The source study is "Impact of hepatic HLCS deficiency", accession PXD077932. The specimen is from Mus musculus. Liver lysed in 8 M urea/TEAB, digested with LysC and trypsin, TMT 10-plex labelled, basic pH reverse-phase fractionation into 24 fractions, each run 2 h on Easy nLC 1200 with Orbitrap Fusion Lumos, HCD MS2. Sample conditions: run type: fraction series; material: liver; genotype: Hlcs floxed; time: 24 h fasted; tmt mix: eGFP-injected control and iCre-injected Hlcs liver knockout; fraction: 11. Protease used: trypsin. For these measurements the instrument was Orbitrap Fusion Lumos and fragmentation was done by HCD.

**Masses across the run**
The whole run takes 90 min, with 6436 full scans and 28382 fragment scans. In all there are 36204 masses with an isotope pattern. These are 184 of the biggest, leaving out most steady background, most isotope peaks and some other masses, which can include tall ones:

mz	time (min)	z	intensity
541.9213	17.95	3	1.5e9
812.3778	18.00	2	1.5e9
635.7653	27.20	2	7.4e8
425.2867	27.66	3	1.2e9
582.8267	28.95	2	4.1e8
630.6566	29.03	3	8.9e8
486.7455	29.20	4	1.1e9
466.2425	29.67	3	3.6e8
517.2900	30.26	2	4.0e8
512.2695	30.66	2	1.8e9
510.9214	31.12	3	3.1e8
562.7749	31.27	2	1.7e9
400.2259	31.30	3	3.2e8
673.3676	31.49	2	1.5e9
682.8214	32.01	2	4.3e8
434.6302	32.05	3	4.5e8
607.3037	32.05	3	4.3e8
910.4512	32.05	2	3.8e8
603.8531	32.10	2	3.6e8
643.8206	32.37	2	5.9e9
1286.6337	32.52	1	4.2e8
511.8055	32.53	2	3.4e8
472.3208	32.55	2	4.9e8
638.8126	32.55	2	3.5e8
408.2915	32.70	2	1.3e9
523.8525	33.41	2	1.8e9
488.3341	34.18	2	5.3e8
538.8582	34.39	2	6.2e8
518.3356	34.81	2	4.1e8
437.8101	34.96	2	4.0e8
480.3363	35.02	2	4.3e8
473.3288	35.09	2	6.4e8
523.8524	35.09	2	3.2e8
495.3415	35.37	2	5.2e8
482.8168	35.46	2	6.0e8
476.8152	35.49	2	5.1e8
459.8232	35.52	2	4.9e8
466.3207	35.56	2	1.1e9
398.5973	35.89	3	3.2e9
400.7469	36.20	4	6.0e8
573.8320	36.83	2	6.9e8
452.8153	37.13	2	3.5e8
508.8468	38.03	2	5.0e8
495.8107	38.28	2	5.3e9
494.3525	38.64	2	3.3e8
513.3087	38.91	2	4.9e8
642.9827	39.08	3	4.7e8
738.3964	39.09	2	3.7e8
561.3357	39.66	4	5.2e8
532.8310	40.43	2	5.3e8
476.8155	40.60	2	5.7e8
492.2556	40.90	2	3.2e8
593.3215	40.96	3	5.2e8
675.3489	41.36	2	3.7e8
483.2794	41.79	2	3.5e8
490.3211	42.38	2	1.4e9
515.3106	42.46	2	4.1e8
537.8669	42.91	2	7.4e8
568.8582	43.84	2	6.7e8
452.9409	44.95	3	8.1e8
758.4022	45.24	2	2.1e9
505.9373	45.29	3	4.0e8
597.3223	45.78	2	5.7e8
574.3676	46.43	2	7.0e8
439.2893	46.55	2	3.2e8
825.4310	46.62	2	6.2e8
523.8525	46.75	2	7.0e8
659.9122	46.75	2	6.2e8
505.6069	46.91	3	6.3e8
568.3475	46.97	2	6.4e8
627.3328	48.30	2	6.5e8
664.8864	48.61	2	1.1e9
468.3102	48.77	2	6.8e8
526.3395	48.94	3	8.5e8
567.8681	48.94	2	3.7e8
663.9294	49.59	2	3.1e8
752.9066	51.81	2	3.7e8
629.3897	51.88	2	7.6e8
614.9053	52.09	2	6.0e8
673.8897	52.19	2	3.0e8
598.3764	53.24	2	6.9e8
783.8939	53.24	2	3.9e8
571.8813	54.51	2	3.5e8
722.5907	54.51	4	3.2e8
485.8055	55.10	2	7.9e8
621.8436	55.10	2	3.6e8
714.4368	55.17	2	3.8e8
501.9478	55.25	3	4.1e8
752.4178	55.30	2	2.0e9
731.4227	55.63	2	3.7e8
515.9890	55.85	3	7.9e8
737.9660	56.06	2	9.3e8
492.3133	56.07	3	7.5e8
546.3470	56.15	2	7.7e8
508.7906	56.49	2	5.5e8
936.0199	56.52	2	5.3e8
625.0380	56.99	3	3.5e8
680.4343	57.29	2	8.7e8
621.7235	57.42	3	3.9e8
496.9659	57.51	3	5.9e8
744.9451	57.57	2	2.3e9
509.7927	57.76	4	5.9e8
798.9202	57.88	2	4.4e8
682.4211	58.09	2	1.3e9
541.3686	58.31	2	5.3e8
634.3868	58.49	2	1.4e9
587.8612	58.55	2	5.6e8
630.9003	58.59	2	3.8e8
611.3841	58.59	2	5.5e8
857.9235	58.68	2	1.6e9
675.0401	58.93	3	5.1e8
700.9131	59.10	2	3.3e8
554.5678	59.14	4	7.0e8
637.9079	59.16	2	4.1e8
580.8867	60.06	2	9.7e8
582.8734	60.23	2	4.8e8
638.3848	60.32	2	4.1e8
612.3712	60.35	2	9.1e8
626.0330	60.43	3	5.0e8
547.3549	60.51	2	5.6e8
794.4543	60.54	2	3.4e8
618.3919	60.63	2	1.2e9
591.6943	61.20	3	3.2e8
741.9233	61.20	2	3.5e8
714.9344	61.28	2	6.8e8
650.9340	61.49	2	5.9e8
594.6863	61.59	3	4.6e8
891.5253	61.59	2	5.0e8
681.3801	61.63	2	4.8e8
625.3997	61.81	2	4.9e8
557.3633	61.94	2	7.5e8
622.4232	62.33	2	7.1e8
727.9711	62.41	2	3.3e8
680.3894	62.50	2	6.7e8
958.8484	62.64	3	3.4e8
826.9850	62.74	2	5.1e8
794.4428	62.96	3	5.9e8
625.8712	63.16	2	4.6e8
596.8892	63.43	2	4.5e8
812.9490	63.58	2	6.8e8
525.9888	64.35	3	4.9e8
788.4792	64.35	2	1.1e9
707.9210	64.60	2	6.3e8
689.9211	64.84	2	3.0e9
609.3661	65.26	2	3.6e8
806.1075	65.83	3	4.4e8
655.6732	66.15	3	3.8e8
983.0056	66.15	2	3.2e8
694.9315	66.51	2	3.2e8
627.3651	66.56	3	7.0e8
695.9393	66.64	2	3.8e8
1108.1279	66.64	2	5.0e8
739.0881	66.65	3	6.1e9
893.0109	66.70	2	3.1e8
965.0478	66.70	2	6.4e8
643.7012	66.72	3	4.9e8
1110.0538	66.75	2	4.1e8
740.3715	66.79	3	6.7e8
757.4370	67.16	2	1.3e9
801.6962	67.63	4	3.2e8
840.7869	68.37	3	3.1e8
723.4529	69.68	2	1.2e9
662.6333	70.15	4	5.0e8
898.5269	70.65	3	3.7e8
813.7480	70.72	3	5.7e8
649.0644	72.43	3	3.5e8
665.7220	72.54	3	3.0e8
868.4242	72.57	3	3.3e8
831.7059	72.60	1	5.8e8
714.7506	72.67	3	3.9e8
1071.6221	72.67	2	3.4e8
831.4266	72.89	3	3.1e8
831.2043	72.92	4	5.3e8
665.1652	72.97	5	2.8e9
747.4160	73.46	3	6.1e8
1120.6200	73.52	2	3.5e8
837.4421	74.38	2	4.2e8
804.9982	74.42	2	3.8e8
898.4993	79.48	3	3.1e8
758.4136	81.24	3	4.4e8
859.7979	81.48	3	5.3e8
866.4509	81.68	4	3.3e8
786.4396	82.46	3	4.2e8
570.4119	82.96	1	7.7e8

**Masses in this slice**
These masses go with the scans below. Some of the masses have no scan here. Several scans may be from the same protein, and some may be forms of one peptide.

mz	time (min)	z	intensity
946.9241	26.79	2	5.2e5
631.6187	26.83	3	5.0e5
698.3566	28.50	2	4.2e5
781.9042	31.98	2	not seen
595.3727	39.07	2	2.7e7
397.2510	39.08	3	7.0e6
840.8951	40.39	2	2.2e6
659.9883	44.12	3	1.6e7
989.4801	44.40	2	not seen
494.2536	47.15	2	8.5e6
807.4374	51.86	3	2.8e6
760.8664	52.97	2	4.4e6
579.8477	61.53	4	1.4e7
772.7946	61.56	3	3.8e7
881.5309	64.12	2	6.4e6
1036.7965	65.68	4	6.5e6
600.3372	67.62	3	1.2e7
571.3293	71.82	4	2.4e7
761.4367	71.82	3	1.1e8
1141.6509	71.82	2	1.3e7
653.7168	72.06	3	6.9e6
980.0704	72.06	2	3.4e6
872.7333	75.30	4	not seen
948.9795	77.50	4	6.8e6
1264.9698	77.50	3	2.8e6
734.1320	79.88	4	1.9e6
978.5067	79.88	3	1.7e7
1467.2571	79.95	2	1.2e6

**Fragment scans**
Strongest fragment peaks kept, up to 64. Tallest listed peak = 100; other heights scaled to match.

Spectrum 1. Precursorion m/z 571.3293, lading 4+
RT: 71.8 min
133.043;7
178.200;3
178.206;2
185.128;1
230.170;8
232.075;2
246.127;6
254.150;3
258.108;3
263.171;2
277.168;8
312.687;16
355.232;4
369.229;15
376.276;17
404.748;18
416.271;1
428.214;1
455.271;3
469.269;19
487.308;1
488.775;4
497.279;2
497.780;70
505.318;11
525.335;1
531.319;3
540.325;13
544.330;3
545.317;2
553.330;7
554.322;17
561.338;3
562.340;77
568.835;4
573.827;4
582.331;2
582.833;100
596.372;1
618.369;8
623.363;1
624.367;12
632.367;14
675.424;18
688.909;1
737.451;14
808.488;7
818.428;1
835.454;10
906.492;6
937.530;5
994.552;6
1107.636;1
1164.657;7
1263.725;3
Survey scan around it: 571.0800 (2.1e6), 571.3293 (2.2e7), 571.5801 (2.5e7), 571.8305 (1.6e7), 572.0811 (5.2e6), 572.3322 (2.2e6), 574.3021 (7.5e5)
Assigned peaks:
- 133.043: immonium C(cam)
- 185.128: internal AL
- 230.170: tag ion
- 232.075: internal AC(cam)
- 258.108: internal AEG
- 277.168: b3^2
- 312.687: b4^2
- 369.229: b5^2
- 376.276: y1
- 404.748: b6^2
- 416.271: b2
- 469.269: b7^2
- 487.308: y2-H2O
- 488.775: b8-H2O^2
- 497.780: b8^2
- 505.318: y2
- 525.335: a3
- 544.330: y3-H2O
- 545.317: y3-NH3
- 553.330: b3
- 554.322: b9^2
- 562.340: y3
- 573.827: b10-H2O^2
- 582.833: b10^2
- 596.372: a4
- 623.363: b11-H2O^2
- 624.367: b4
- 632.367: b11^2
- 675.424: y4
- 688.909: b12^2
- 737.451: b5
- 808.488: b6
- 818.428: y5-NH3
- 835.454: y5
- 906.492: y6
- 937.530: b7
- 994.552: b8
- 1107.636: b9
- 1164.657: b10
- 1263.725: b11
Best candidate: (tmt)-VSHALAEGLGVIAC(cam)IGEK(tmt) [confident, 99%]

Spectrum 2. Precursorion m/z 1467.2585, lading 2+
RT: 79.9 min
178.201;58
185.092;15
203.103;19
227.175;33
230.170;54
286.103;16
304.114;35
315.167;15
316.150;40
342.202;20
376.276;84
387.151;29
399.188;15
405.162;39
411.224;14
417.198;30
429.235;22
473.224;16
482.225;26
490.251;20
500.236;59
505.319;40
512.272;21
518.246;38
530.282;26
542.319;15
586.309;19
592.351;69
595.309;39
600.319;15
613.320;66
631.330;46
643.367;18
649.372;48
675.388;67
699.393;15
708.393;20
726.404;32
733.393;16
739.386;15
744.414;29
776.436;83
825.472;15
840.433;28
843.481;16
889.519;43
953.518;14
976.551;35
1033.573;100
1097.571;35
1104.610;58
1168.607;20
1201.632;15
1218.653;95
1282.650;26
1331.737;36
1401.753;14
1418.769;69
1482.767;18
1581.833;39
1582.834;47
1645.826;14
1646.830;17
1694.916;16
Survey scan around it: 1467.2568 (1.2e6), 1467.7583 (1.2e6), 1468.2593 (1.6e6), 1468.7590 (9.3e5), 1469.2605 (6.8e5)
Assigned peaks:
- 185.092: b2-H2O
- 203.103: b2
- 230.170: tag ion
- 286.103: internal TSD-H2O
- 304.114: internal TSD
- 315.167: internal SNL
- 316.150: internal SDL
- 342.202: internal DLL
- 376.276: y1
- 387.151: b4-H2O
- 405.162: b4
- 417.198: internal TSDL
- 429.235: internal SDLL
- 490.251: a5
- 500.236: b5-H2O
- 505.319: y2
- 518.246: b5
- 592.351: y3
- 613.320: b6-H2O
- 631.330: b6
- 675.388: y4-CH4SO
- 726.404: b7-H2O
- 739.386: y4
- 744.414: b7
- 776.436: y5-CH4SO
- 825.472: b8-H2O
- 840.433: y5
- 843.481: b8
- 889.519: y6-CH4SO
- 953.518: y6
- 976.551: y7-CH4SO
- 1033.573: y8-CH4SO
- 1097.571: y8
- 1104.610: y9-CH4SO
- 1168.607: y9
- 1218.653: y10-CH4SO
- 1282.650: y10
- 1331.737: y11-CH4SO
- 1418.769: y12-CH4SO
- 1482.767: y12
- 1581.833: y13-CH4SO
- 1582.834: y13-CH4SO iso1
- 1645.826: y13
- 1646.830: y13 iso1
- 1694.916: y14-CH4SO
Best candidate: TTSDLLLVMSNLYSLNAGSLTM(ox)SEK(tmt) [confident, 99%]

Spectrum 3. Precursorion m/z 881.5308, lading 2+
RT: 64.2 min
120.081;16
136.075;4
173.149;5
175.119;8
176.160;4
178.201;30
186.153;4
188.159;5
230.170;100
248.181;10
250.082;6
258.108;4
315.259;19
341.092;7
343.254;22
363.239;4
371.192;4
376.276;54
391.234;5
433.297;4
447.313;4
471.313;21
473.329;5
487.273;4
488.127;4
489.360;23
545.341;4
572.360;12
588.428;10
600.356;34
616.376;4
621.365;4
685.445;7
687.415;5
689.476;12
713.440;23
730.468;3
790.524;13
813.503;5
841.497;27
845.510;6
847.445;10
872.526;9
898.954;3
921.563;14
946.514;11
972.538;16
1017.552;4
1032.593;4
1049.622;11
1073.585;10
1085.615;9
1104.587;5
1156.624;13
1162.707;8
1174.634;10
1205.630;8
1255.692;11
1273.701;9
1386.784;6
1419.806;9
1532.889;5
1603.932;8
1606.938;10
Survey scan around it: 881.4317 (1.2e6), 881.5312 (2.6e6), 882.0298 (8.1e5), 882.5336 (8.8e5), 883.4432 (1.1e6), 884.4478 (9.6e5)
Assigned peaks:
- 230.170: tag ion
- 258.108: internal QE
- 315.259: a1
- 343.254: b1
- 371.192: internal QEL
- 376.276: y1
- 471.313: b2
- 489.360: y2
- 572.360: a3
- 588.428: y3
- 600.356: b3
- 685.445: a4
- 689.476: y4
- 713.440: b4
- 790.524: y5
- 813.503: a5
- 841.497: b5
- 872.526: prec-H2O^2
- 921.563: y6
- 972.538: b6
- 1032.593: y7-NH3
- 1049.622: y7
- 1073.585: b7
- 1156.624: b8-H2O
- 1162.707: y8
- 1174.634: b8
- 1255.692: b9-H2O
- 1273.701: b9
- 1386.784: b10
- 1419.806: y10
Best candidate: (tmt)-IQELQMTTVLK(tmt) [confident, 99%]

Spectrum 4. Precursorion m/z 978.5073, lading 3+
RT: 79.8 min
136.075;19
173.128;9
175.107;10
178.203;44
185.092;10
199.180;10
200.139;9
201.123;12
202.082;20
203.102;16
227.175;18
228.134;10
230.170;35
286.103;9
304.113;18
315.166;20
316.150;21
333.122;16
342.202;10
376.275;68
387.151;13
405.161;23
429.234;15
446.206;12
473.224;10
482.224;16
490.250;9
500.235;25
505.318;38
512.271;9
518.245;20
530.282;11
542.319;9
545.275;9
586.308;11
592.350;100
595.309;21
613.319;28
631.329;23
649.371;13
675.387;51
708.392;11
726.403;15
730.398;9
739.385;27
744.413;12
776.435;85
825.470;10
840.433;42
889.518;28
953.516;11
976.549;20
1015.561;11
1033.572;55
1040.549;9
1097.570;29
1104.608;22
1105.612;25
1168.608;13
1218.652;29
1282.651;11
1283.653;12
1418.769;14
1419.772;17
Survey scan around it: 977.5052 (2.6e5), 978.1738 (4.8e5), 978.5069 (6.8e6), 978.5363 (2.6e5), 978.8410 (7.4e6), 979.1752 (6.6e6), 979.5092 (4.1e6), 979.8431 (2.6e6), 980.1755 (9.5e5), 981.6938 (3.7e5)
The same neutral mass as scan 2, at another charge and at about the same time. Shared peaks include that scan's y2, y3, y4, y5, y6, y8, y9 and y10.
Assigned peaks:
- 136.075: immonium Y
- 173.128: internal SL-CO
- 175.107: a2
- 185.092: b2-H2O
- 199.180: internal LL-CO
- 200.139: internal NL-CO
- 201.123: internal SL
- 202.082: internal SN
- 203.102: b2
- 227.175: internal LL
- 228.134: internal NL
- 230.170: tag ion
- 286.103: internal TSD-H2O
- 304.113: internal TSD
- 315.166: internal SNL
- 316.150: internal SDL
- 333.122: internal MSN
- 342.202: internal DLL
- 376.275: y1
- 387.151: b4-H2O
- 405.161: b4
- 429.234: internal SDLL
- 446.206: internal MSNL
- 490.250: a5
- 500.235: b5-H2O
- 505.318: y2
- 518.245: b5
- 592.350: y3
- 613.319: b6-H2O
- 631.329: b6
- 675.387: y4-CH4SO
- 726.403: b7-H2O
- 739.385: y4
- 744.413: b7
- 776.435: y5-CH4SO
- 825.470: b8-H2O
- 840.433: y5
- 889.518: y6-CH4SO
- 953.516: y6
- 976.549: y7-CH4SO
- 1033.572: y8-CH4SO
- 1040.549: y7
- 1097.570: y8
- 1104.608: y9-CH4SO
- 1105.612: y9-CH4SO iso1
- 1168.608: y9
- 1218.652: y10-CH4SO
- 1282.651: y10
- 1283.653: y10 iso1
- 1418.769: y12-CH4SO
- 1419.772: y12-CH4SO iso1
Best candidate: TTSDLLLVMSNLYSLNAGSLTM(ox)SEK(tmt) [confident, 99%]

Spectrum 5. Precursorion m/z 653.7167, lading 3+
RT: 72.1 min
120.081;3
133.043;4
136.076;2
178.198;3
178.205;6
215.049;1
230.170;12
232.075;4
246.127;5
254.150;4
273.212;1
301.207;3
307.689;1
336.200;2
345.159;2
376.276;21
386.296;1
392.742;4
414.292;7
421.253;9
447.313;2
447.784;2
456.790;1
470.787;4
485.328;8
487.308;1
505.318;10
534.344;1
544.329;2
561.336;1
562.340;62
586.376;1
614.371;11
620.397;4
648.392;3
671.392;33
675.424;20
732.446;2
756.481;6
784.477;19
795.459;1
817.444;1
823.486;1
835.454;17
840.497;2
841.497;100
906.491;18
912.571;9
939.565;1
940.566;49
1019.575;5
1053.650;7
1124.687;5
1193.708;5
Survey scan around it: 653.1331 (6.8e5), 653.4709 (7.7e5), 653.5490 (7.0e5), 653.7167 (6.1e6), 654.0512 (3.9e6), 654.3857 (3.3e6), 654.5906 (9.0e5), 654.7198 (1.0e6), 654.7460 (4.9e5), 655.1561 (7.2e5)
Against scan 1, the neutral mass is about 323.16 Da lighter. Shared peaks include scan 1's y1, y2, y3, y4, y5 and y6. Moved by the same mass: scan 1's b4 to 301.207 (b1 here), b5 to 414.292 (b2 here), b6 to 485.328 (b3 here), b7 to 614.371 (b4 here), b8 to 671.392 (b5 here).
Assigned peaks:
- 133.043: immonium C(cam)
- 230.170: tag ion
- 232.075: internal AC(cam)
- 273.212: a1
- 301.207: b1
- 345.159: internal IAC(cam)
- 376.276: y1
- 386.296: a2
- 414.292: b2
- 485.328: b3
- 487.308: y2-H2O
- 505.318: y2
- 544.329: y3-H2O
- 562.340: y3
- 586.376: a4
- 614.371: b4
- 671.392: b5
- 675.424: y4
- 756.481: a6
- 784.477: b6
- 817.444: y5-H2O
- 823.486: b7-H2O
- 835.454: y5
- 841.497: b7
- 906.491: y6
- 912.571: a8
- 940.566: b8
- 1019.575: y7
- 1053.650: b9
- 1124.687: b10
Best candidate: (tmt)-ALAEGLGVIAC(cam)IGEK(tmt) [confident, 99%]

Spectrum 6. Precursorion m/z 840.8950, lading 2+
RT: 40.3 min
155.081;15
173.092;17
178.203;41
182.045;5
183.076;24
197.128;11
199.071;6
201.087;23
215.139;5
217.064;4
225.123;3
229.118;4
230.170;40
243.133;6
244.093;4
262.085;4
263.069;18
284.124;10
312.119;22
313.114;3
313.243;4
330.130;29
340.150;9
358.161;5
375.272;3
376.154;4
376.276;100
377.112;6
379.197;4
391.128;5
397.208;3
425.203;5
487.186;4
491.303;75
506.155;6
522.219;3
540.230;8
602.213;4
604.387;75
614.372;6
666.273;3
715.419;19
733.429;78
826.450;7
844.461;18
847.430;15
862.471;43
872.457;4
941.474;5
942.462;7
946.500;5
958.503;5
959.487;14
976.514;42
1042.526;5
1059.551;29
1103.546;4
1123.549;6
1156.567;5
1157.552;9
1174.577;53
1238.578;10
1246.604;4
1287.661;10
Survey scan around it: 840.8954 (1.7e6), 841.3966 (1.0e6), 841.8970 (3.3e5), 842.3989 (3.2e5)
Assigned peaks:
- 173.092: a2
- 183.076: b2-H2O
- 201.087: b2
- 215.139: internal EL-CO
- 225.123: internal EL-H2O
- 229.118: internal LD
- 230.170: tag ion
- 243.133: internal EL
- 244.093: internal NE
- 262.085: internal M(ox)N
- 263.069: internal DM(ox)
- 312.119: b3-H2O
- 330.130: b3
- 340.150: internal ELD-H2O
- 358.161: internal ELD
- 376.154: internal LDM(ox)
- 376.276: y1
- 377.112: internal DM(ox)N
- 391.128: internal M(ox)NE
- 425.203: b4-H2O
- 491.303: y2
- 506.155: internal DM(ox)NE
- 540.230: b5-H2O
- 604.387: y3
- 715.419: y4-H2O
- 733.429: y4
- 844.461: y5-H2O
- 862.471: y5
- 958.503: y6-H2O
- 959.487: y6-NH3
- 976.514: y6
- 1059.551: y7-CH4SO
- 1123.549: y7
- 1174.577: y8-CH4SO
- 1238.578: y8
- 1287.661: y9-CH4SO
Best candidate: EAELDM(ox)NEELDK(tmt) [confident, 99%]

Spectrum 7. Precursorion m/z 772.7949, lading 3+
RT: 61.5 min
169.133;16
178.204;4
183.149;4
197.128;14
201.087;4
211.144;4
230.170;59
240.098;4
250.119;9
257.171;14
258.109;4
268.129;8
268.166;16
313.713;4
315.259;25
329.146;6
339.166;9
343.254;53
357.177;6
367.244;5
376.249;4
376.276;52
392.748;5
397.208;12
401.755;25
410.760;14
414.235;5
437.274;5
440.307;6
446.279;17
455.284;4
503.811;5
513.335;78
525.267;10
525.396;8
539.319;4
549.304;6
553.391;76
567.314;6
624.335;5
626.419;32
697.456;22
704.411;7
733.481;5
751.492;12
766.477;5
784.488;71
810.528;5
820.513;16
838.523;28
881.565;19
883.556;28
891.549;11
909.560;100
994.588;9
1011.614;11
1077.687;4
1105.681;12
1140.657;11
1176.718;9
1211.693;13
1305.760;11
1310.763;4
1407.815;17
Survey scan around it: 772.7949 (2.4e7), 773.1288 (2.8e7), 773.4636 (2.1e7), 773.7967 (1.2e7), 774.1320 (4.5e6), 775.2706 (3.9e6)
Assigned peaks:
- 169.133: internal PV-CO
- 183.149: internal PL-CO
- 197.128: internal PV
- 201.087: internal AE
- 211.144: internal PL
- 230.170: tag ion
- 240.098: internal EQ-H2O
- 257.171: y2^2
- 258.109: internal EQ
- 268.166: internal APV
- 313.713: y3^2
- 315.259: a1
- 329.146: internal AEQ
- 339.166: internal EQV-H2O
- 343.254: b1
- 357.177: internal EQV
- 376.276: y1
- 392.748: y5^2
- 397.208: internal PVAE
- 440.307: b2
- 513.335: y2
- 525.267: internal PVAEQ
- 525.396: a3
- 553.391: b3
- 567.314: internal PLPTSA
- 624.335: internal PVAEQV
- 626.419: y3
- 697.456: y4
- 704.411: y11^2
- 733.481: b5-H2O
- 751.492: b5
- 766.477: y5-H2O
- 784.488: y5
- 810.528: a6
- 820.513: b6-H2O
- 838.523: b6
- 881.565: a7
- 883.556: y6
- 891.549: b7-H2O
- 909.560: b7
- 994.588: y7-NH3
- 1011.614: y7
- 1077.687: a9
- 1105.681: b9
- 1140.657: y8
- 1176.718: b10
- 1211.693: y9
- 1305.760: b11
- 1310.763: y10
- 1407.815: y11
Best candidate: (tmt)-IPLPTSAPVAEQVSALHK(tmt) [confident, 99%]

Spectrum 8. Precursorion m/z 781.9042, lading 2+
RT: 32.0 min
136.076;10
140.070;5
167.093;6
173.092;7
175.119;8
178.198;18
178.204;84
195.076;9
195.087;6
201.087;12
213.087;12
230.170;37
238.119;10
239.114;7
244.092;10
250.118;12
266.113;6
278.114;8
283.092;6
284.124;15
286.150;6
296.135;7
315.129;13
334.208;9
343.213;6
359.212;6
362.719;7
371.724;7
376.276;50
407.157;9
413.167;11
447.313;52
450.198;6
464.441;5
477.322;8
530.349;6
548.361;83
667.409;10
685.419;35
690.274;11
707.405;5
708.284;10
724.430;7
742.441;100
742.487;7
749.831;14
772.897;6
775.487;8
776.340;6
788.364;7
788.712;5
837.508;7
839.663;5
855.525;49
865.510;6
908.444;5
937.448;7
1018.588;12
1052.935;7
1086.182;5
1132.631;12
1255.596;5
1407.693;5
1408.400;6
Assigned peaks:
- 136.076: immonium Y
- 167.093: internal GH-CO
- 173.092: internal TA
- 195.087: internal GH
- 201.087: internal AE
- 213.087: b2-H2O
- 230.170: tag ion
- 239.114: internal HT
- 244.092: internal EN
- 250.118: internal NY-CO
- 278.114: internal NY
- 284.124: b3-H2O
- 296.135: internal GHT
- 315.129: internal AEN
- 376.276: y1
- 407.157: internal ENY
- 413.167: b4-H2O
- 447.313: y2
- 530.349: y3-H2O
- 548.361: y3
- 667.409: y4-H2O
- 685.419: y4
- 690.274: b6-H2O
- 708.284: b6
- 724.430: y5-H2O
- 742.441: y5
- 772.897: prec-H2O^2
- 837.508: y6-H2O
- 855.525: y6
- 1018.588: y7
- 1132.631: y8
Best candidate: ETAENYLGHTAK(tmt) [confident, 99%]

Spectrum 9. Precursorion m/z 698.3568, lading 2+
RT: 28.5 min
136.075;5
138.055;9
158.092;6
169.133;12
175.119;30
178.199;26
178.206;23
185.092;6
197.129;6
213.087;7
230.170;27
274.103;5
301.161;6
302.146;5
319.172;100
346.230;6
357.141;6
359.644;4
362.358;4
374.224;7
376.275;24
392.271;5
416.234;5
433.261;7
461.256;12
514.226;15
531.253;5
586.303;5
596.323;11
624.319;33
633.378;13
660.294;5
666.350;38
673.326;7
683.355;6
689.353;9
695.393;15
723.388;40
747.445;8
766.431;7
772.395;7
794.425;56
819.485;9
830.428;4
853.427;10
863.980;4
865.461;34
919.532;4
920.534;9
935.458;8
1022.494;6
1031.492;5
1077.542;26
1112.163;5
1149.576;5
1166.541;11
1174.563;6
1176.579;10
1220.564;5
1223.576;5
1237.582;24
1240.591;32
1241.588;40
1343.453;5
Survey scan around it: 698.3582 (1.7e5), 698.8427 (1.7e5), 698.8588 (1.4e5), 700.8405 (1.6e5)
Assigned peaks:
- 136.075: immonium Y
- 158.092: y1-NH3
- 175.119: y1
- 185.092: internal PD-CO
- 213.087: internal PD
- 230.170: tag ion
- 301.161: y3-H2O
- 302.146: y3-NH3
- 319.172: y3
- 346.230: a2
- 357.141: internal PDGS
- 374.224: b2
- 433.261: a3
- 461.256: b3
- 514.226: y5-NH3
- 531.253: y5
- 596.323: a4
- 624.319: b4
- 673.326: y7
- 689.353: prec-H2O^2
- 695.393: a5
- 723.388: b5
- 766.431: a6
- 772.395: y8
- 794.425: b6
- 865.461: b7
- 935.458: y9
- 1022.494: y10
- 1077.542: b9
Best candidate: (tmt)-GSSYVAAPDGSR [confident, 99%]

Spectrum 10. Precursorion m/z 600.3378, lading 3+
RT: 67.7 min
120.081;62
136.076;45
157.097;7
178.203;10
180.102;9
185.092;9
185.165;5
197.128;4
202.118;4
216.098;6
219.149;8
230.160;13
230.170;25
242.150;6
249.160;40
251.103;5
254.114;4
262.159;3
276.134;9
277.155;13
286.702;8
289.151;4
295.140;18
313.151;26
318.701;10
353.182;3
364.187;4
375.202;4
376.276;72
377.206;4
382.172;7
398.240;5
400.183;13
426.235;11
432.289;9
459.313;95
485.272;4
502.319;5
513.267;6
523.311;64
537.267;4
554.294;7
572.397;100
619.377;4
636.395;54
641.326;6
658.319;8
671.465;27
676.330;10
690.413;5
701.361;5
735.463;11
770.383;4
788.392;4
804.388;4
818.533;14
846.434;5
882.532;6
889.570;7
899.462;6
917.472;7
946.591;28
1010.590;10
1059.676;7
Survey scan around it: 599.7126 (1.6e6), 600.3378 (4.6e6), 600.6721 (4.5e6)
Assigned peaks:
- 120.081: immonium F
- 136.076: immonium Y
- 157.097: internal SP-CO
- 185.092: internal SP
- 216.098: internal SQ
- 230.160: y2-CH4SO^2
- 230.170: tag ion
- 242.150: internal QI
- 249.160: a2
- 251.103: internal YS
- 262.159: y2^2
- 276.134: internal GAF
- 277.155: b2
- 286.702: y3-CH4SO^2
- 295.140: internal PSQ-H2O
- 313.151: internal PSQ
- 318.701: y3^2
- 364.187: b3
- 375.202: internal GAFV
- 376.276: y1
- 400.183: internal SPSQ
- 426.235: internal PSQI
- 459.313: y2-CH4SO
- 523.311: y2
- 554.294: internal PSQIGA
- 572.397: y3-CH4SO
- 636.395: y3
- 658.319: b6-H2O
- 671.465: y4-CH4SO
- 676.330: b6
- 735.463: y4
- 818.533: y5-CH4SO
- 846.434: b8
- 882.532: y5
- 889.570: y6-CH4SO
- 899.462: b9-H2O
- 917.472: b9
- 946.591: y7-CH4SO
- 1010.590: y7
- 1059.676: y8-CH4SO
Best candidate: LYSPSQIGAFVLM(ox)K(tmt) [confident, 99%]

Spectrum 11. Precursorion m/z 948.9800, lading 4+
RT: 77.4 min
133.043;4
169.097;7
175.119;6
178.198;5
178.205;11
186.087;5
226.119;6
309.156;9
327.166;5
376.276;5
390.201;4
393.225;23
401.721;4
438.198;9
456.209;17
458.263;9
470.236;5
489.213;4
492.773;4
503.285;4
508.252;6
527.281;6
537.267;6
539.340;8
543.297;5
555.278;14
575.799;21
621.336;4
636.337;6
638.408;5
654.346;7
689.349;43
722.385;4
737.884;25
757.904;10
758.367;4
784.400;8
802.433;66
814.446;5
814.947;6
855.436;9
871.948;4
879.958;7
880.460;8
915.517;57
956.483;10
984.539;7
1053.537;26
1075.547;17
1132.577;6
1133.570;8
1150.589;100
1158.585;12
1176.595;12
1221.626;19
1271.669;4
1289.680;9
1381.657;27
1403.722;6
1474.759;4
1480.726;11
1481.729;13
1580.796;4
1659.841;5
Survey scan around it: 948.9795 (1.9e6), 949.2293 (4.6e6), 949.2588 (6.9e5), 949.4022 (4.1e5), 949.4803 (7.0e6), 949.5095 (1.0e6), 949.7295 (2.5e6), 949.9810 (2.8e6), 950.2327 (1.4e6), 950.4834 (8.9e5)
Assigned peaks:
- 133.043: immonium C(cam)
- 169.097: internal PA
- 175.119: y1
- 186.087: internal NA
- 226.119: internal PAG
- 327.166: internal PAGT
- 390.201: b1
- 393.225: y3
- 456.209: internal PAGTE
- 470.236: y8-NH3^2
- 489.213: internal C(cam)TLN
- 503.285: b2
- 508.252: y4
- 555.278: internal PAGTEV
- 575.799: y10^2
- 621.336: y5
- 689.349: b4
- 784.400: y6
- 802.433: b5
- 855.436: y7
- 915.517: b6
- 956.483: y8
- 1053.537: y9
- 1075.547: b7
- 1132.577: y10-H2O
- 1133.570: y10-NH3
- 1150.589: y10
- 1158.585: b8-H2O
- 1176.595: b8
- 1221.626: y11
- 1271.669: b9-H2O
- 1289.680: b9
- 1381.657: y12
- 1403.722: b10
- 1474.759: b11
- 1480.726: y13
- 1481.729: y13 iso1
- 1659.841: b13
Best candidate: (tmt)-C(cam)LGELIC(cam)TLNAANVPAGTEVVC(cam)APPTAYIDFAR [confident, 99%]

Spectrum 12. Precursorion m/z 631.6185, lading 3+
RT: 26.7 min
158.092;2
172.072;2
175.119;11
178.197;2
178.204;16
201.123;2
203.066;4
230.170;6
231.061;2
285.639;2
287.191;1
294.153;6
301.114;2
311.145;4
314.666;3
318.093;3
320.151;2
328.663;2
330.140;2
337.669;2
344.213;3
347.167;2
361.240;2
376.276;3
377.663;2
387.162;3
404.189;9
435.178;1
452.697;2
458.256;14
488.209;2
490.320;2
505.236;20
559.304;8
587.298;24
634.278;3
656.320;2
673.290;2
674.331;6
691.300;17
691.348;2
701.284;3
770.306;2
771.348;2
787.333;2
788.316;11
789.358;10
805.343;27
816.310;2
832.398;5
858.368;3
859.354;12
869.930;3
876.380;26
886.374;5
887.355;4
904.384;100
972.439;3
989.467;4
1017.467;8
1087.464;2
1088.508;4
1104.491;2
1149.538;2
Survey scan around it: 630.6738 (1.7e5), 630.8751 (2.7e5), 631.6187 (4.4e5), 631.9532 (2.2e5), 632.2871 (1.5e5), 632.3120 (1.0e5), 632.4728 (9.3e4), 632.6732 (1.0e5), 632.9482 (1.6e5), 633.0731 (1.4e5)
Assigned peaks:
- 158.092: y1-NH3
- 172.072: internal GN
- 175.119: y1
- 203.066: internal SD
- 230.170: tag ion
- 231.061: internal DD
- 287.191: b1
- 301.114: internal GNE
- 318.093: internal SDD
- 330.140: y3-NH3
- 344.213: b2
- 347.167: y3
- 387.162: y4-NH3
- 404.189: y4
- 458.256: b3
- 488.209: y5-NH3
- 505.236: y5
- 559.304: a4
- 587.298: b4
- 634.278: y6
- 656.320: b5-H2O
- 673.290: y7-H2O
- 674.331: b5
- 691.300: y7
- 771.348: b6-H2O
- 787.333: y8-H2O
- 788.316: y8-NH3
- 789.358: b6
- 805.343: y8
- 858.368: y9-H2O
- 859.354: y9-NH3
- 876.380: y9
- 886.374: b7-H2O
- 887.355: b7-NH3
- 904.384: b7
- 972.439: y10-NH3
- 989.467: y10
- 1017.467: b8
- 1087.464: y11-NH3
- 1088.508: b9
- 1104.491: y11
Best candidate: (tmt)-GGNESDDLANGETGGDR [confident, 99%]

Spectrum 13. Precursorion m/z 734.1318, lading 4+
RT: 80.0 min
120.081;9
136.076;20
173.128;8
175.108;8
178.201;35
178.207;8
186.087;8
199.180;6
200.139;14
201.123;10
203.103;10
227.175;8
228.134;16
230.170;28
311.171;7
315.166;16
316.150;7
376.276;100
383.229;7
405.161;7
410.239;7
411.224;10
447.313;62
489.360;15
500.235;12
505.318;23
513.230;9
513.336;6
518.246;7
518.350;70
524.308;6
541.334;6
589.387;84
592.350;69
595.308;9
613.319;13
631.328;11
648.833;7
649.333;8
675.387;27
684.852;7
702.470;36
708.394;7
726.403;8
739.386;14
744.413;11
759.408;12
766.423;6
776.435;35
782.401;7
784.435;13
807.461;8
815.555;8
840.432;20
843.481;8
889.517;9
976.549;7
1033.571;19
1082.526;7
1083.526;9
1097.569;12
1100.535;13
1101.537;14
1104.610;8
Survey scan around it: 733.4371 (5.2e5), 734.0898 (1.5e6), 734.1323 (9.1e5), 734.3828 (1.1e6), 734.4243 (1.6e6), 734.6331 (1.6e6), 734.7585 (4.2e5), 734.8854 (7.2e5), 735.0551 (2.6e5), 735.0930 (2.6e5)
The same neutral mass as scan 4, in a different charge state and at about the same time. The peaks in common include scan 4's b6, b7, y1, y2, y3, y4, y5 and y8.
Assigned peaks:
- 136.076: immonium Y
- 175.108: a2
- 203.103: b2
- 230.170: tag ion
- 315.166: internal SNL
- 316.150: internal SDL
- 376.276: y1
- 405.161: b4
- 500.235: b5-H2O
- 505.318: y2
- 518.246: b5
- 592.350: y3
- 613.319: b6-H2O
- 631.328: b6
- 675.387: y4-CH4SO
- 726.403: b7-H2O
- 739.386: y4
- 744.413: b7
- 776.435: y5-CH4SO
- 840.432: y5
- 843.481: b8
- 889.517: y6-CH4SO
- 976.549: y7-CH4SO
- 1033.571: y8-CH4SO
- 1097.569: y8
- 1104.610: y9-CH4SO
Best candidate: TTSDLLLVMSNLYSLNAGSLTM(ox)SEK(tmt) [confident, 99%]

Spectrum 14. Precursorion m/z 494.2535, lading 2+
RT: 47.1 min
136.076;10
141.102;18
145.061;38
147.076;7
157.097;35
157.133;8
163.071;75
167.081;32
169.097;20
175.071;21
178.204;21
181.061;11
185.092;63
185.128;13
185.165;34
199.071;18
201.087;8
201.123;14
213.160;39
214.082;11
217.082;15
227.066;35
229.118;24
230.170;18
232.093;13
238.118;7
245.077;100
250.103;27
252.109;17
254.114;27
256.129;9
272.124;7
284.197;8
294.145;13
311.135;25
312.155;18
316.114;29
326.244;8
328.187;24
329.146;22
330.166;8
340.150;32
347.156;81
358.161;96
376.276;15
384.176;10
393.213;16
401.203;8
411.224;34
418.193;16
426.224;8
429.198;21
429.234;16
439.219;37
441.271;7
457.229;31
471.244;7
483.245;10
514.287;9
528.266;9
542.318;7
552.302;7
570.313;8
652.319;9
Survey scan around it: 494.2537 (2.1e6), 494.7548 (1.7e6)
Assigned peaks:
- 141.102: internal AP-CO
- 145.061: y2-H2O
- 147.076: internal SS-CO
- 157.097: internal PS-CO
- 157.133: internal LA-CO
- 163.071: y2
- 167.081: internal PS-H2O
- 169.097: internal AP
- 175.071: internal SS
- 185.092: internal PS
- 185.128: internal LA
- 185.165: internal LV-CO
- 201.123: internal DL-CO
- 213.160: internal LV
- 217.082: a2
- 227.066: b2-H2O
- 229.118: internal DL
- 232.093: y3-H2O
- 238.118: internal APS-H2O
- 245.077: b2
- 250.103: y3
- 254.114: internal PSS-H2O
- 256.129: internal APS
- 272.124: internal PSS
- 284.197: internal VLA
- 326.244: internal LVL
- 328.187: internal DLV
- 329.146: y4-H2O
- 330.166: a3
- 340.150: b3-H2O
- 347.156: y4
- 358.161: b3
- 418.193: y5
- 429.234: a4
- 439.219: b4-H2O
- 441.271: internal DLVL
- 457.229: b4
- 542.318: a5
- 552.302: b5-H2O
- 570.313: b5
Best candidate: EDLVLAPSSG [confident, 99%]

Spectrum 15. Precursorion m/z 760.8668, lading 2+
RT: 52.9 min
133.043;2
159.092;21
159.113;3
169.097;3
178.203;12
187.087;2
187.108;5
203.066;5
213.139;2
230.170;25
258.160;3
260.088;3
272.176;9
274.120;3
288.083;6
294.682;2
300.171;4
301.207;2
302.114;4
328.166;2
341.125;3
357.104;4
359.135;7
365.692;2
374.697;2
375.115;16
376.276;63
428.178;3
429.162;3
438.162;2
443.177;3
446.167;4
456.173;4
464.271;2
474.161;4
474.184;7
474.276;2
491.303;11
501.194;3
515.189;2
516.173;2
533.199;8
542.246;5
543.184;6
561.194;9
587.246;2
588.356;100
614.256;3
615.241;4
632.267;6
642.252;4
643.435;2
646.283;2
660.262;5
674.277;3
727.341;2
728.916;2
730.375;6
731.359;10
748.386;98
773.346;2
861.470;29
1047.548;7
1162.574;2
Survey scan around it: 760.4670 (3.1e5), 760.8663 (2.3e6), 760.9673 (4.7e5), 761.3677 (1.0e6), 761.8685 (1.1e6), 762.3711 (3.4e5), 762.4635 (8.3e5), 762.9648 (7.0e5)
Assigned peaks:
- 133.043: immonium C(cam)
- 159.092: immonium W
- 159.113: a2
- 169.097: b2-H2O
- 187.108: b2
- 203.066: internal SD
- 230.170: tag ion
- 260.088: internal SDG
- 272.176: internal WI-CO
- 274.120: internal IC(cam)
- 288.083: internal DGD
- 300.171: internal WI
- 302.114: internal DW
- 359.135: internal GDW
- 375.115: internal SDGD
- 376.276: y1
- 456.173: b5-H2O
- 474.161: internal DGDW
- 474.184: b5
- 474.276: y2-NH3
- 491.303: y2
- 588.356: y3
- 632.267: a6
- 642.252: b6-H2O
- 660.262: b6
- 730.375: y4-H2O
- 731.359: y4-NH3
- 748.386: y4
- 773.346: b7
- 861.470: y5
- 1047.548: y6
- 1162.574: y7
Best candidate: VSDGDWIC(cam)PDK(tmt) [confident, 99%]

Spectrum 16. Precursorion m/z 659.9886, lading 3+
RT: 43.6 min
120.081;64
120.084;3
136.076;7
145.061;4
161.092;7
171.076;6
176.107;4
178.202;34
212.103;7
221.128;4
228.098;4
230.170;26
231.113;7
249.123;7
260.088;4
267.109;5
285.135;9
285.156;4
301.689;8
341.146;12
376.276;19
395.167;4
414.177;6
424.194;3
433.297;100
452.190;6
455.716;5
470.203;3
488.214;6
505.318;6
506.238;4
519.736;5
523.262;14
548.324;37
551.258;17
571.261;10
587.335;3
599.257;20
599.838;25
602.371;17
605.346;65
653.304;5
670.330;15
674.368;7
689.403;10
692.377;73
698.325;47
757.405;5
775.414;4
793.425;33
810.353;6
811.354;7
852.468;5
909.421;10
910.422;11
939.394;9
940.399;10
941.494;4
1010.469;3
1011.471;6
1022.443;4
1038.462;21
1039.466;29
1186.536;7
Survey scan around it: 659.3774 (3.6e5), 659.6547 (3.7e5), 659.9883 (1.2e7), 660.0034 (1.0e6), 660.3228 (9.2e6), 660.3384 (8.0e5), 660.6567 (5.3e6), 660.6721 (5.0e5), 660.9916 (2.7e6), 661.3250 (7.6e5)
Assigned peaks:
- 120.081: immonium F
- 145.061: internal SG
- 212.103: internal PN
- 221.128: internal FT-CO
- 230.170: tag ion
- 231.113: internal FT-H2O
- 249.123: internal FT
- 260.088: internal SGD
- 267.109: internal EH
- 285.135: internal HF
- 285.156: b3
- 341.146: internal PNE
- 376.276: y1
- 395.167: internal QEH
- 414.177: internal EHF
- 433.297: y2
- 452.190: internal GQEH
- 488.214: internal FPNE
- 519.736: b9^2
- 523.262: a5
- 548.324: y3
- 551.258: b5
- 587.335: y4-H2O
- 605.346: y4
- 670.330: a6
- 674.368: y5-H2O
- 692.377: y5
- 698.325: b6
- 775.414: y6-H2O
- 793.425: y6
- 909.421: b8
- 910.422: b8 iso1
- 1010.469: a9
- 1038.462: b9
Best candidate: VGQEHFPNEFTSGDGK(tmt) [confident, 99%]

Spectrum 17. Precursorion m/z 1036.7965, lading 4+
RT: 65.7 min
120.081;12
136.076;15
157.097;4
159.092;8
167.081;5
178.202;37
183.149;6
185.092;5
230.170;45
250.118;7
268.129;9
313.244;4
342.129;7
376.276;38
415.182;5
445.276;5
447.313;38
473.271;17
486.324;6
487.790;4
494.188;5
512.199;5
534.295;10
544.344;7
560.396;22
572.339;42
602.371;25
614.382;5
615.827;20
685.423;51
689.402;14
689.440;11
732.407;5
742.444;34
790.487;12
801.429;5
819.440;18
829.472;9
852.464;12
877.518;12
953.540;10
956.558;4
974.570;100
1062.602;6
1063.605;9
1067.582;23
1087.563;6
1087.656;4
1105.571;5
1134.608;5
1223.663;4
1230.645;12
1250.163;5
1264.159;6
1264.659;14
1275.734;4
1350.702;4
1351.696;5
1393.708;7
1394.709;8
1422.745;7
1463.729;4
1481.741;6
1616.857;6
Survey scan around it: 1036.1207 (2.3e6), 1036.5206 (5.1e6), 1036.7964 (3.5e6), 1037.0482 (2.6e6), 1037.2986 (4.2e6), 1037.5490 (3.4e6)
Assigned peaks:
- 120.081: immonium F
- 136.076: immonium Y
- 157.097: internal PS-CO
- 159.092: immonium W
- 167.081: internal PS-H2O
- 185.092: internal PS
- 230.170: tag ion
- 342.129: internal PED
- 376.276: y1
- 415.182: internal PSTE
- 445.276: a2
- 447.313: y2
- 473.271: b2
- 486.324: internal QK(tmt)
- 487.790: y7^2
- 544.344: a3
- 560.396: y3
- 572.339: b3
- 614.382: internal QQK(tmt)
- 685.423: b4
- 689.440: y4
- 742.444: b5
- 790.487: y5
- 877.518: y6
- 953.540: b7
- 956.558: y7-H2O
- 974.570: y7
- 1067.582: b8
- 1087.656: y8
- 1230.645: b9
- 1250.163: y19-NH3^2
- 1264.159: b18^2
- 1264.659: b18^2 iso1
- 1275.734: y10
- 1393.708: b10
- 1394.709: b10 iso1
- 1616.857: y13
Best candidate: (tmt)-GWVLGPNNYYSFASQQQK(tmt)PEDSTIPSTELAK(tmt) with an M+1 precursor [probable, 85%]

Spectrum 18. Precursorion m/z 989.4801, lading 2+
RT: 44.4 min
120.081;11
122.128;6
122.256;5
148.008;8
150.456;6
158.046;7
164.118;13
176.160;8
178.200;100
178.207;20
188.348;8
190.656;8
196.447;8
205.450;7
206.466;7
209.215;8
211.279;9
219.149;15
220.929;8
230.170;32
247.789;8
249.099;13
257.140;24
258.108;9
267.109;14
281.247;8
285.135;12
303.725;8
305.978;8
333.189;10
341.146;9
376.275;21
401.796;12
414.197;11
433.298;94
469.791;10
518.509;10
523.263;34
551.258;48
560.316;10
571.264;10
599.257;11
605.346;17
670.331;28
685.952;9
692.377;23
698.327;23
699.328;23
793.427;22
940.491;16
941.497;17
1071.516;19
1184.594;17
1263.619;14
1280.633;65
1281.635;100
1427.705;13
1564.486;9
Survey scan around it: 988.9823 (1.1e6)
Same neutral mass as scan 16, at another charge. Recurring here: scan 16's b5, b6, y1, y2, y4, y5 and y6.
Assigned peaks:
- 120.081: immonium F
- 230.170: tag ion
- 341.146: internal PNE
- 376.275: y1
- 414.197: b4
- 433.298: y2
- 523.263: a5
- 551.258: b5
- 605.346: y4
- 670.331: a6
- 692.377: y5
- 698.327: b6
- 793.427: y6
- 940.491: y7
- 941.497: y7 iso1
- 1280.633: y10
- 1281.635: y10 iso1
- 1427.705: y11
Best candidate: VGQEHFPNEFTSGDGK(tmt) [confident, 99%]

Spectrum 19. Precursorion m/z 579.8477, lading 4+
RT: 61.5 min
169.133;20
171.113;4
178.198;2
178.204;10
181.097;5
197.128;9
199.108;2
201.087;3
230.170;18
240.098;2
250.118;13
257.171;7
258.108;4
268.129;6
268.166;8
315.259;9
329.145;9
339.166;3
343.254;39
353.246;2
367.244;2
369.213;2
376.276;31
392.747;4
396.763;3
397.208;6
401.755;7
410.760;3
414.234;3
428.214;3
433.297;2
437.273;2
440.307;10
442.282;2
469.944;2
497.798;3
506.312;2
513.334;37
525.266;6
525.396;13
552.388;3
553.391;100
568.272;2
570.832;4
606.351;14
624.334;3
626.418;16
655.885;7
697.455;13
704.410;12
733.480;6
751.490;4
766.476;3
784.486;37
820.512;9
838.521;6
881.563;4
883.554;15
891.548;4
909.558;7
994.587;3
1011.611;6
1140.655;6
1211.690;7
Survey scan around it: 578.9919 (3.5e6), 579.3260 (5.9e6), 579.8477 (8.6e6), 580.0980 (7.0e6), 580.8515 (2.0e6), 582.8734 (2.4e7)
Same neutral mass as scan 7, at another charge and at about the same time. The peaks in common include that scan's y4, y5, y5^2, y6, y7, y8, y9 and y11^2.
Assigned peaks:
- 169.133: internal PV-CO
- 171.113: internal VA
- 181.097: internal PT-H2O
- 197.128: internal PV
- 199.108: internal PT
- 201.087: internal AE
- 230.170: tag ion
- 240.098: internal EQ-H2O
- 257.171: y2^2
- 258.108: internal EQ
- 268.166: internal APV
- 315.259: a1
- 329.145: internal AEQ
- 343.254: b1
- 376.276: y1
- 392.747: y5^2
- 397.208: internal PVAE
- 428.214: internal VAEQ
- 440.307: b2
- 442.282: y6^2
- 469.944: y11^3
- 497.798: y7-NH3^2
- 506.312: y7^2
- 513.334: y2
- 525.266: internal PVAEQ
- 525.396: a3
- 553.391: b3
- 570.832: y8^2
- 606.351: y9^2
- 624.334: internal PVAEQV
- 626.418: y3
- 655.885: y10^2
- 697.455: y4
- 704.410: y11^2
- 733.480: b5-H2O
- 751.490: b5
- 766.476: y5-H2O
- 784.486: y5
- 820.512: b6-H2O
- 838.521: b6
- 881.563: a7
- 883.554: y6
- 891.548: b7-H2O
- 909.558: b7
- 994.587: y7-NH3
- 1011.611: y7
- 1140.655: y8
- 1211.690: y9
Best candidate: (tmt)-IPLPTSAPVAEQVSALHK(tmt) [confident, 99%]

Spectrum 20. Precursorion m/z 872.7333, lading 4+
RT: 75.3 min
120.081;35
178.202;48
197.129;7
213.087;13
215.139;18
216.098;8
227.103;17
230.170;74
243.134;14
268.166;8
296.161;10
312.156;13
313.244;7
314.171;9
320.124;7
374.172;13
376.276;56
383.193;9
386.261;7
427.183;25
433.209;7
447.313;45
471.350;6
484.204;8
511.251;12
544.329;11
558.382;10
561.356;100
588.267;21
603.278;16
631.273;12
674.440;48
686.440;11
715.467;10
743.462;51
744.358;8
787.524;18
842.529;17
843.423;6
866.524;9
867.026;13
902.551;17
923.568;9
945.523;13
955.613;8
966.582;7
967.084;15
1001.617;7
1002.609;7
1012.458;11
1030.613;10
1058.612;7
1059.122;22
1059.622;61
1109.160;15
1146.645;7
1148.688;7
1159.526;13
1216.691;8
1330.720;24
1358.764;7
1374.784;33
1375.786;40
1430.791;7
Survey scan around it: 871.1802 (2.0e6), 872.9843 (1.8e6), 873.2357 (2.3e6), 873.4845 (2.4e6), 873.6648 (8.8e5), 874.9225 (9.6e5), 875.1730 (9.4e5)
Assigned peaks:
- 120.081: immonium F
- 213.087: internal PD
- 215.139: a2
- 216.098: internal SQ
- 227.103: internal PE
- 230.170: tag ion
- 243.134: b2
- 296.161: b3-H2O
- 312.156: internal PDV
- 314.171: b3
- 320.124: internal DGF
- 374.172: internal PEF
- 376.276: y1
- 383.193: b4-H2O
- 427.183: internal PDVD
- 433.209: internal DGFL
- 447.313: y2
- 471.350: internal LK(tmt)
- 484.204: internal PDVDG
- 511.251: b5-H2O
- 544.329: y3-NH3
- 558.382: internal SLK(tmt)
- 561.356: y3
- 588.267: internal PEFVD
- 631.273: internal PDVDGF
- 674.440: y4
- 787.524: y5
- 866.524: y11^2
- 867.026: y11^2 iso1
- 902.551: y6
- 966.582: y13^2
- 967.084: y13^2 iso1
- 1001.617: y7
- 1012.458: b10
- 1030.613: y15^2
- 1059.122: y16^2
- 1148.688: y8
- 1159.526: b11
- 1374.784: y10
- 1375.786: y10 iso1
Best candidate: ELASQPDVDGFLVGGASLK(tmt)PEFVDIINAK(tmt) [confident, 99%]

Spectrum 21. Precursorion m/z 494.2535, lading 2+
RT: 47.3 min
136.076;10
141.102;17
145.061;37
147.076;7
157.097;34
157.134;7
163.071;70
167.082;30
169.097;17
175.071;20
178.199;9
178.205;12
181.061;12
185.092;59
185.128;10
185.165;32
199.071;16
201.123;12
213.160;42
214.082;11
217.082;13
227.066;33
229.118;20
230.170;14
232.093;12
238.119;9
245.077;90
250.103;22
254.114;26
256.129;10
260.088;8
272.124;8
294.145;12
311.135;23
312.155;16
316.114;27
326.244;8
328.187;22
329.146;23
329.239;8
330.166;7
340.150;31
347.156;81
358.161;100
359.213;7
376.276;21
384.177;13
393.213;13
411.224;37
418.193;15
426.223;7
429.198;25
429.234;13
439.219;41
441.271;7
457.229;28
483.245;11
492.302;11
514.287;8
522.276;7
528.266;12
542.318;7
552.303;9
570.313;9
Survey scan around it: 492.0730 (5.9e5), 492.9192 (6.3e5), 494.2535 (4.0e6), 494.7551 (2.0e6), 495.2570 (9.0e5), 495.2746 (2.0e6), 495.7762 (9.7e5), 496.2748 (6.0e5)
The same precursor as scan 14 and at about the same time. Recurring here: scan 14's b2, b3, b4, b5, y2, y3, y4 and y5.
Assigned peaks:
- 141.102: internal AP-CO
- 145.061: y2-H2O
- 147.076: internal SS-CO
- 157.097: internal PS-CO
- 157.134: internal LA-CO
- 163.071: y2
- 167.082: internal PS-H2O
- 169.097: internal AP
- 175.071: internal SS
- 185.092: internal PS
- 185.128: internal LA
- 185.165: internal LV-CO
- 201.123: internal DL-CO
- 213.160: internal LV
- 217.082: a2
- 227.066: b2-H2O
- 229.118: internal DL
- 232.093: y3-H2O
- 238.119: internal APS-H2O
- 245.077: b2
- 250.103: y3
- 254.114: internal PSS-H2O
- 256.129: internal APS
- 272.124: internal PSS
- 326.244: internal LVL
- 328.187: internal DLV
- 329.146: y4-H2O
- 330.166: a3
- 340.150: b3-H2O
- 347.156: y4
- 358.161: b3
- 418.193: y5
- 429.234: a4
- 439.219: b4-H2O
- 441.271: internal DLVL
- 457.229: b4
- 542.318: a5
- 552.303: b5-H2O
- 570.313: b5
Best candidate: EDLVLAPSSG [confident, 99%]

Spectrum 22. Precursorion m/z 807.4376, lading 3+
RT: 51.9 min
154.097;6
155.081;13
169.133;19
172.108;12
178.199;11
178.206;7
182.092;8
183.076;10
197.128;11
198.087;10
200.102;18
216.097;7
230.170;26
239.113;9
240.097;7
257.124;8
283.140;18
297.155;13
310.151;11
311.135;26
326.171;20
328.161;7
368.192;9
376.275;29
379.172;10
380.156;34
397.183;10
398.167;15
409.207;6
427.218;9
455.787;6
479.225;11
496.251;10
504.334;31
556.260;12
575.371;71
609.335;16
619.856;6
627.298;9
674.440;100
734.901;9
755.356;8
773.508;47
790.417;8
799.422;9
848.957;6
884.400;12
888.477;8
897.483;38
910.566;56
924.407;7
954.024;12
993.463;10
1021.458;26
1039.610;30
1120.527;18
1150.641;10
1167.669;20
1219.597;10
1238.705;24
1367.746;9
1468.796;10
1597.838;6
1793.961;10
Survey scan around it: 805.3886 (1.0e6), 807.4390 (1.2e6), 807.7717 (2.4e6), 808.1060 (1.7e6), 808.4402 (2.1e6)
Assigned peaks:
- 169.133: internal PV-CO
- 172.108: a2
- 182.092: b2-H2O
- 183.076: b2-NH3
- 197.128: internal PV
- 198.087: internal GAS-H2O
- 200.102: b2
- 216.097: internal GAS
- 230.170: tag ion
- 239.113: b3-H2O
- 240.097: b3-NH3
- 257.124: b3
- 310.151: b4-H2O
- 311.135: b4-NH3
- 326.171: internal PVE
- 328.161: b4
- 376.275: y1
- 397.183: b5-H2O
- 398.167: b5-NH3
- 427.218: internal PVET
- 455.787: y6^2
- 496.251: b6-H2O
- 504.334: y2
- 556.260: internal PVETE
- 575.371: y3
- 609.335: b7-H2O
- 619.856: y9^2
- 627.298: internal PVETEA
- 674.440: y4
- 734.901: y11^2
- 773.508: y5
- 790.417: y12-H2O^2
- 799.422: y12^2
- 848.957: y13^2
- 888.477: y14-H2O^2
- 897.483: y14^2
- 910.566: y6
- 954.024: y15^2
- 1039.610: y7
- 1150.641: y8-NH3
- 1167.669: y8
- 1238.705: y9
- 1367.746: y10
- 1468.796: y11
- 1597.838: y12
- 1793.961: y14
Best candidate: QAGASVLPVETEAQEHVVAQK(tmt) [confident, 99%]

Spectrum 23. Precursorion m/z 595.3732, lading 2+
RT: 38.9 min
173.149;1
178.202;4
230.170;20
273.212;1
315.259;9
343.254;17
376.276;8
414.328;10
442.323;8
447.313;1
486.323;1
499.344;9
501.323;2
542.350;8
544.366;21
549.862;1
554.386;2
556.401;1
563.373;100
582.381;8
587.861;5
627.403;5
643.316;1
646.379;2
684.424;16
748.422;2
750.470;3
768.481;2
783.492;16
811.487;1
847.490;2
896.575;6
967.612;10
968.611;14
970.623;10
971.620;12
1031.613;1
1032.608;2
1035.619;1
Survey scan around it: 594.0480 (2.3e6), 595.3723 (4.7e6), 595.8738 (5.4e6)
Assigned peaks:
- 230.170: tag ion
- 315.259: a1
- 343.254: b1
- 376.276: y1
- 414.328: a2
- 442.323: b2
- 447.313: y2
- 499.344: b3
- 544.366: y3
- 563.373: prec-CH4SO^2
- 582.381: b4-CH4SO
- 627.403: y4-CH4SO
- 646.379: b4
- 684.424: y5-CH4SO
- 748.422: y5
- 750.470: b6-CH4SO
- 783.492: y6-CH4SO
- 847.490: y6
Best candidate: (tmt)-LVGM(ox)PAK(tmt) [confident, 99%]

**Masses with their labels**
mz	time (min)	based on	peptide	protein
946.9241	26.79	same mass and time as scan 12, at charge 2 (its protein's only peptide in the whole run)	(tmt)-GGNESDDLANGETGGDR	Mia3 (rests on one peptide)
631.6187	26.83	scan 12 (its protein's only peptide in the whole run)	(tmt)-GGNESDDLANGETGGDR	Mia3 (rests on one peptide)
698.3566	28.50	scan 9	(tmt)-GSSYVAAPDGSR	Upb1
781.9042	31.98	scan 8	ETAENYLGHTAK(tmt)	Hspa9
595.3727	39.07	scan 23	(tmt)-LVGM(ox)PAK(tmt)	Hspa9
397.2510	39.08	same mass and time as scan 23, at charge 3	(tmt)-LVGM(ox)PAK(tmt)	Hspa9
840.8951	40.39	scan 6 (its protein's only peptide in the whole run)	EAELDM(ox)NEELDK(tmt)	Pafah1b1 (rests on one peptide)
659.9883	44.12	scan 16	VGQEHFPNEFTSGDGK(tmt)	Upb1
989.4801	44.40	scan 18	VGQEHFPNEFTSGDGK(tmt)	Upb1
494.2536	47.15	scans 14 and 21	EDLVLAPSSG	Upb1
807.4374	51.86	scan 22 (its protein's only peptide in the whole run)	QAGASVLPVETEAQEHVVAQK(tmt)	Epb41l2 (rests on one peptide)
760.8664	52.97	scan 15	VSDGDWIC(cam)PDK(tmt)	Zranb2
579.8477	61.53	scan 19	(tmt)-IPLPTSAPVAEQVSALHK(tmt)	Upb1
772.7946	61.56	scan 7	(tmt)-IPLPTSAPVAEQVSALHK(tmt)	Upb1
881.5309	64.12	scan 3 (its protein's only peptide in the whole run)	(tmt)-IQELQMTTVLK(tmt)	Thnsl2 (rests on one peptide)
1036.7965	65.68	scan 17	(tmt)-GWVLGPNNYYSFASQQQK(tmt)PEDSTIPSTELAK(tmt) with an M+1 precursor	Psmd8
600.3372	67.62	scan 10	LYSPSQIGAFVLM(ox)K(tmt)	Hspa9
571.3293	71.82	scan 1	(tmt)-VSHALAEGLGVIAC(cam)IGEK(tmt)	Tpi1
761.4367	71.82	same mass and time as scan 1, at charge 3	(tmt)-VSHALAEGLGVIAC(cam)IGEK(tmt)	Tpi1
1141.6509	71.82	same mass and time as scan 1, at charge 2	(tmt)-VSHALAEGLGVIAC(cam)IGEK(tmt)	Tpi1
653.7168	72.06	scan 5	(tmt)-ALAEGLGVIAC(cam)IGEK(tmt)	Tpi1
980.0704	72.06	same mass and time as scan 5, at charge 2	(tmt)-ALAEGLGVIAC(cam)IGEK(tmt)	Tpi1
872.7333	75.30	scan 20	ELASQPDVDGFLVGGASLK(tmt)PEFVDIINAK(tmt)	Tpi1
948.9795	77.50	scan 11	(tmt)-C(cam)LGELIC(cam)TLNAANVPAGTEVVC(cam)APPTAYIDFAR	Tpi1
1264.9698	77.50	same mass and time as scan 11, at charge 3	(tmt)-C(cam)LGELIC(cam)TLNAANVPAGTEVVC(cam)APPTAYIDFAR	Tpi1
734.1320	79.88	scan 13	TTSDLLLVMSNLYSLNAGSLTM(ox)SEK(tmt)	Ugp2
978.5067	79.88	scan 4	TTSDLLLVMSNLYSLNAGSLTM(ox)SEK(tmt)	Ugp2
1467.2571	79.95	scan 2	TTSDLLLVMSNLYSLNAGSLTM(ox)SEK(tmt)	Ugp2

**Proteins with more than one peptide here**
- Scans 1, 5, 11 and 20: 4 peptides of Triosephosphate isomerase (Tpi1, P17751). These scans cover residues 21-53, 114-131 and 220-248 of its 249 residues.
- Scans 7, 9, 14, 16, 18, 19 and 21: 4 peptides of Beta-ureidopropionase (Upb1, Q8VC97). These scans cover residues 81-98, 289-304, 315-326 and 384-393 of its 393 residues.
- Scans 8, 10 and 23: 3 peptides of Stress-70 protein, mitochondrial (Hspa9, P38647). These scans cover residues 100-106, 160-173 and 176-187 of its 679 residues.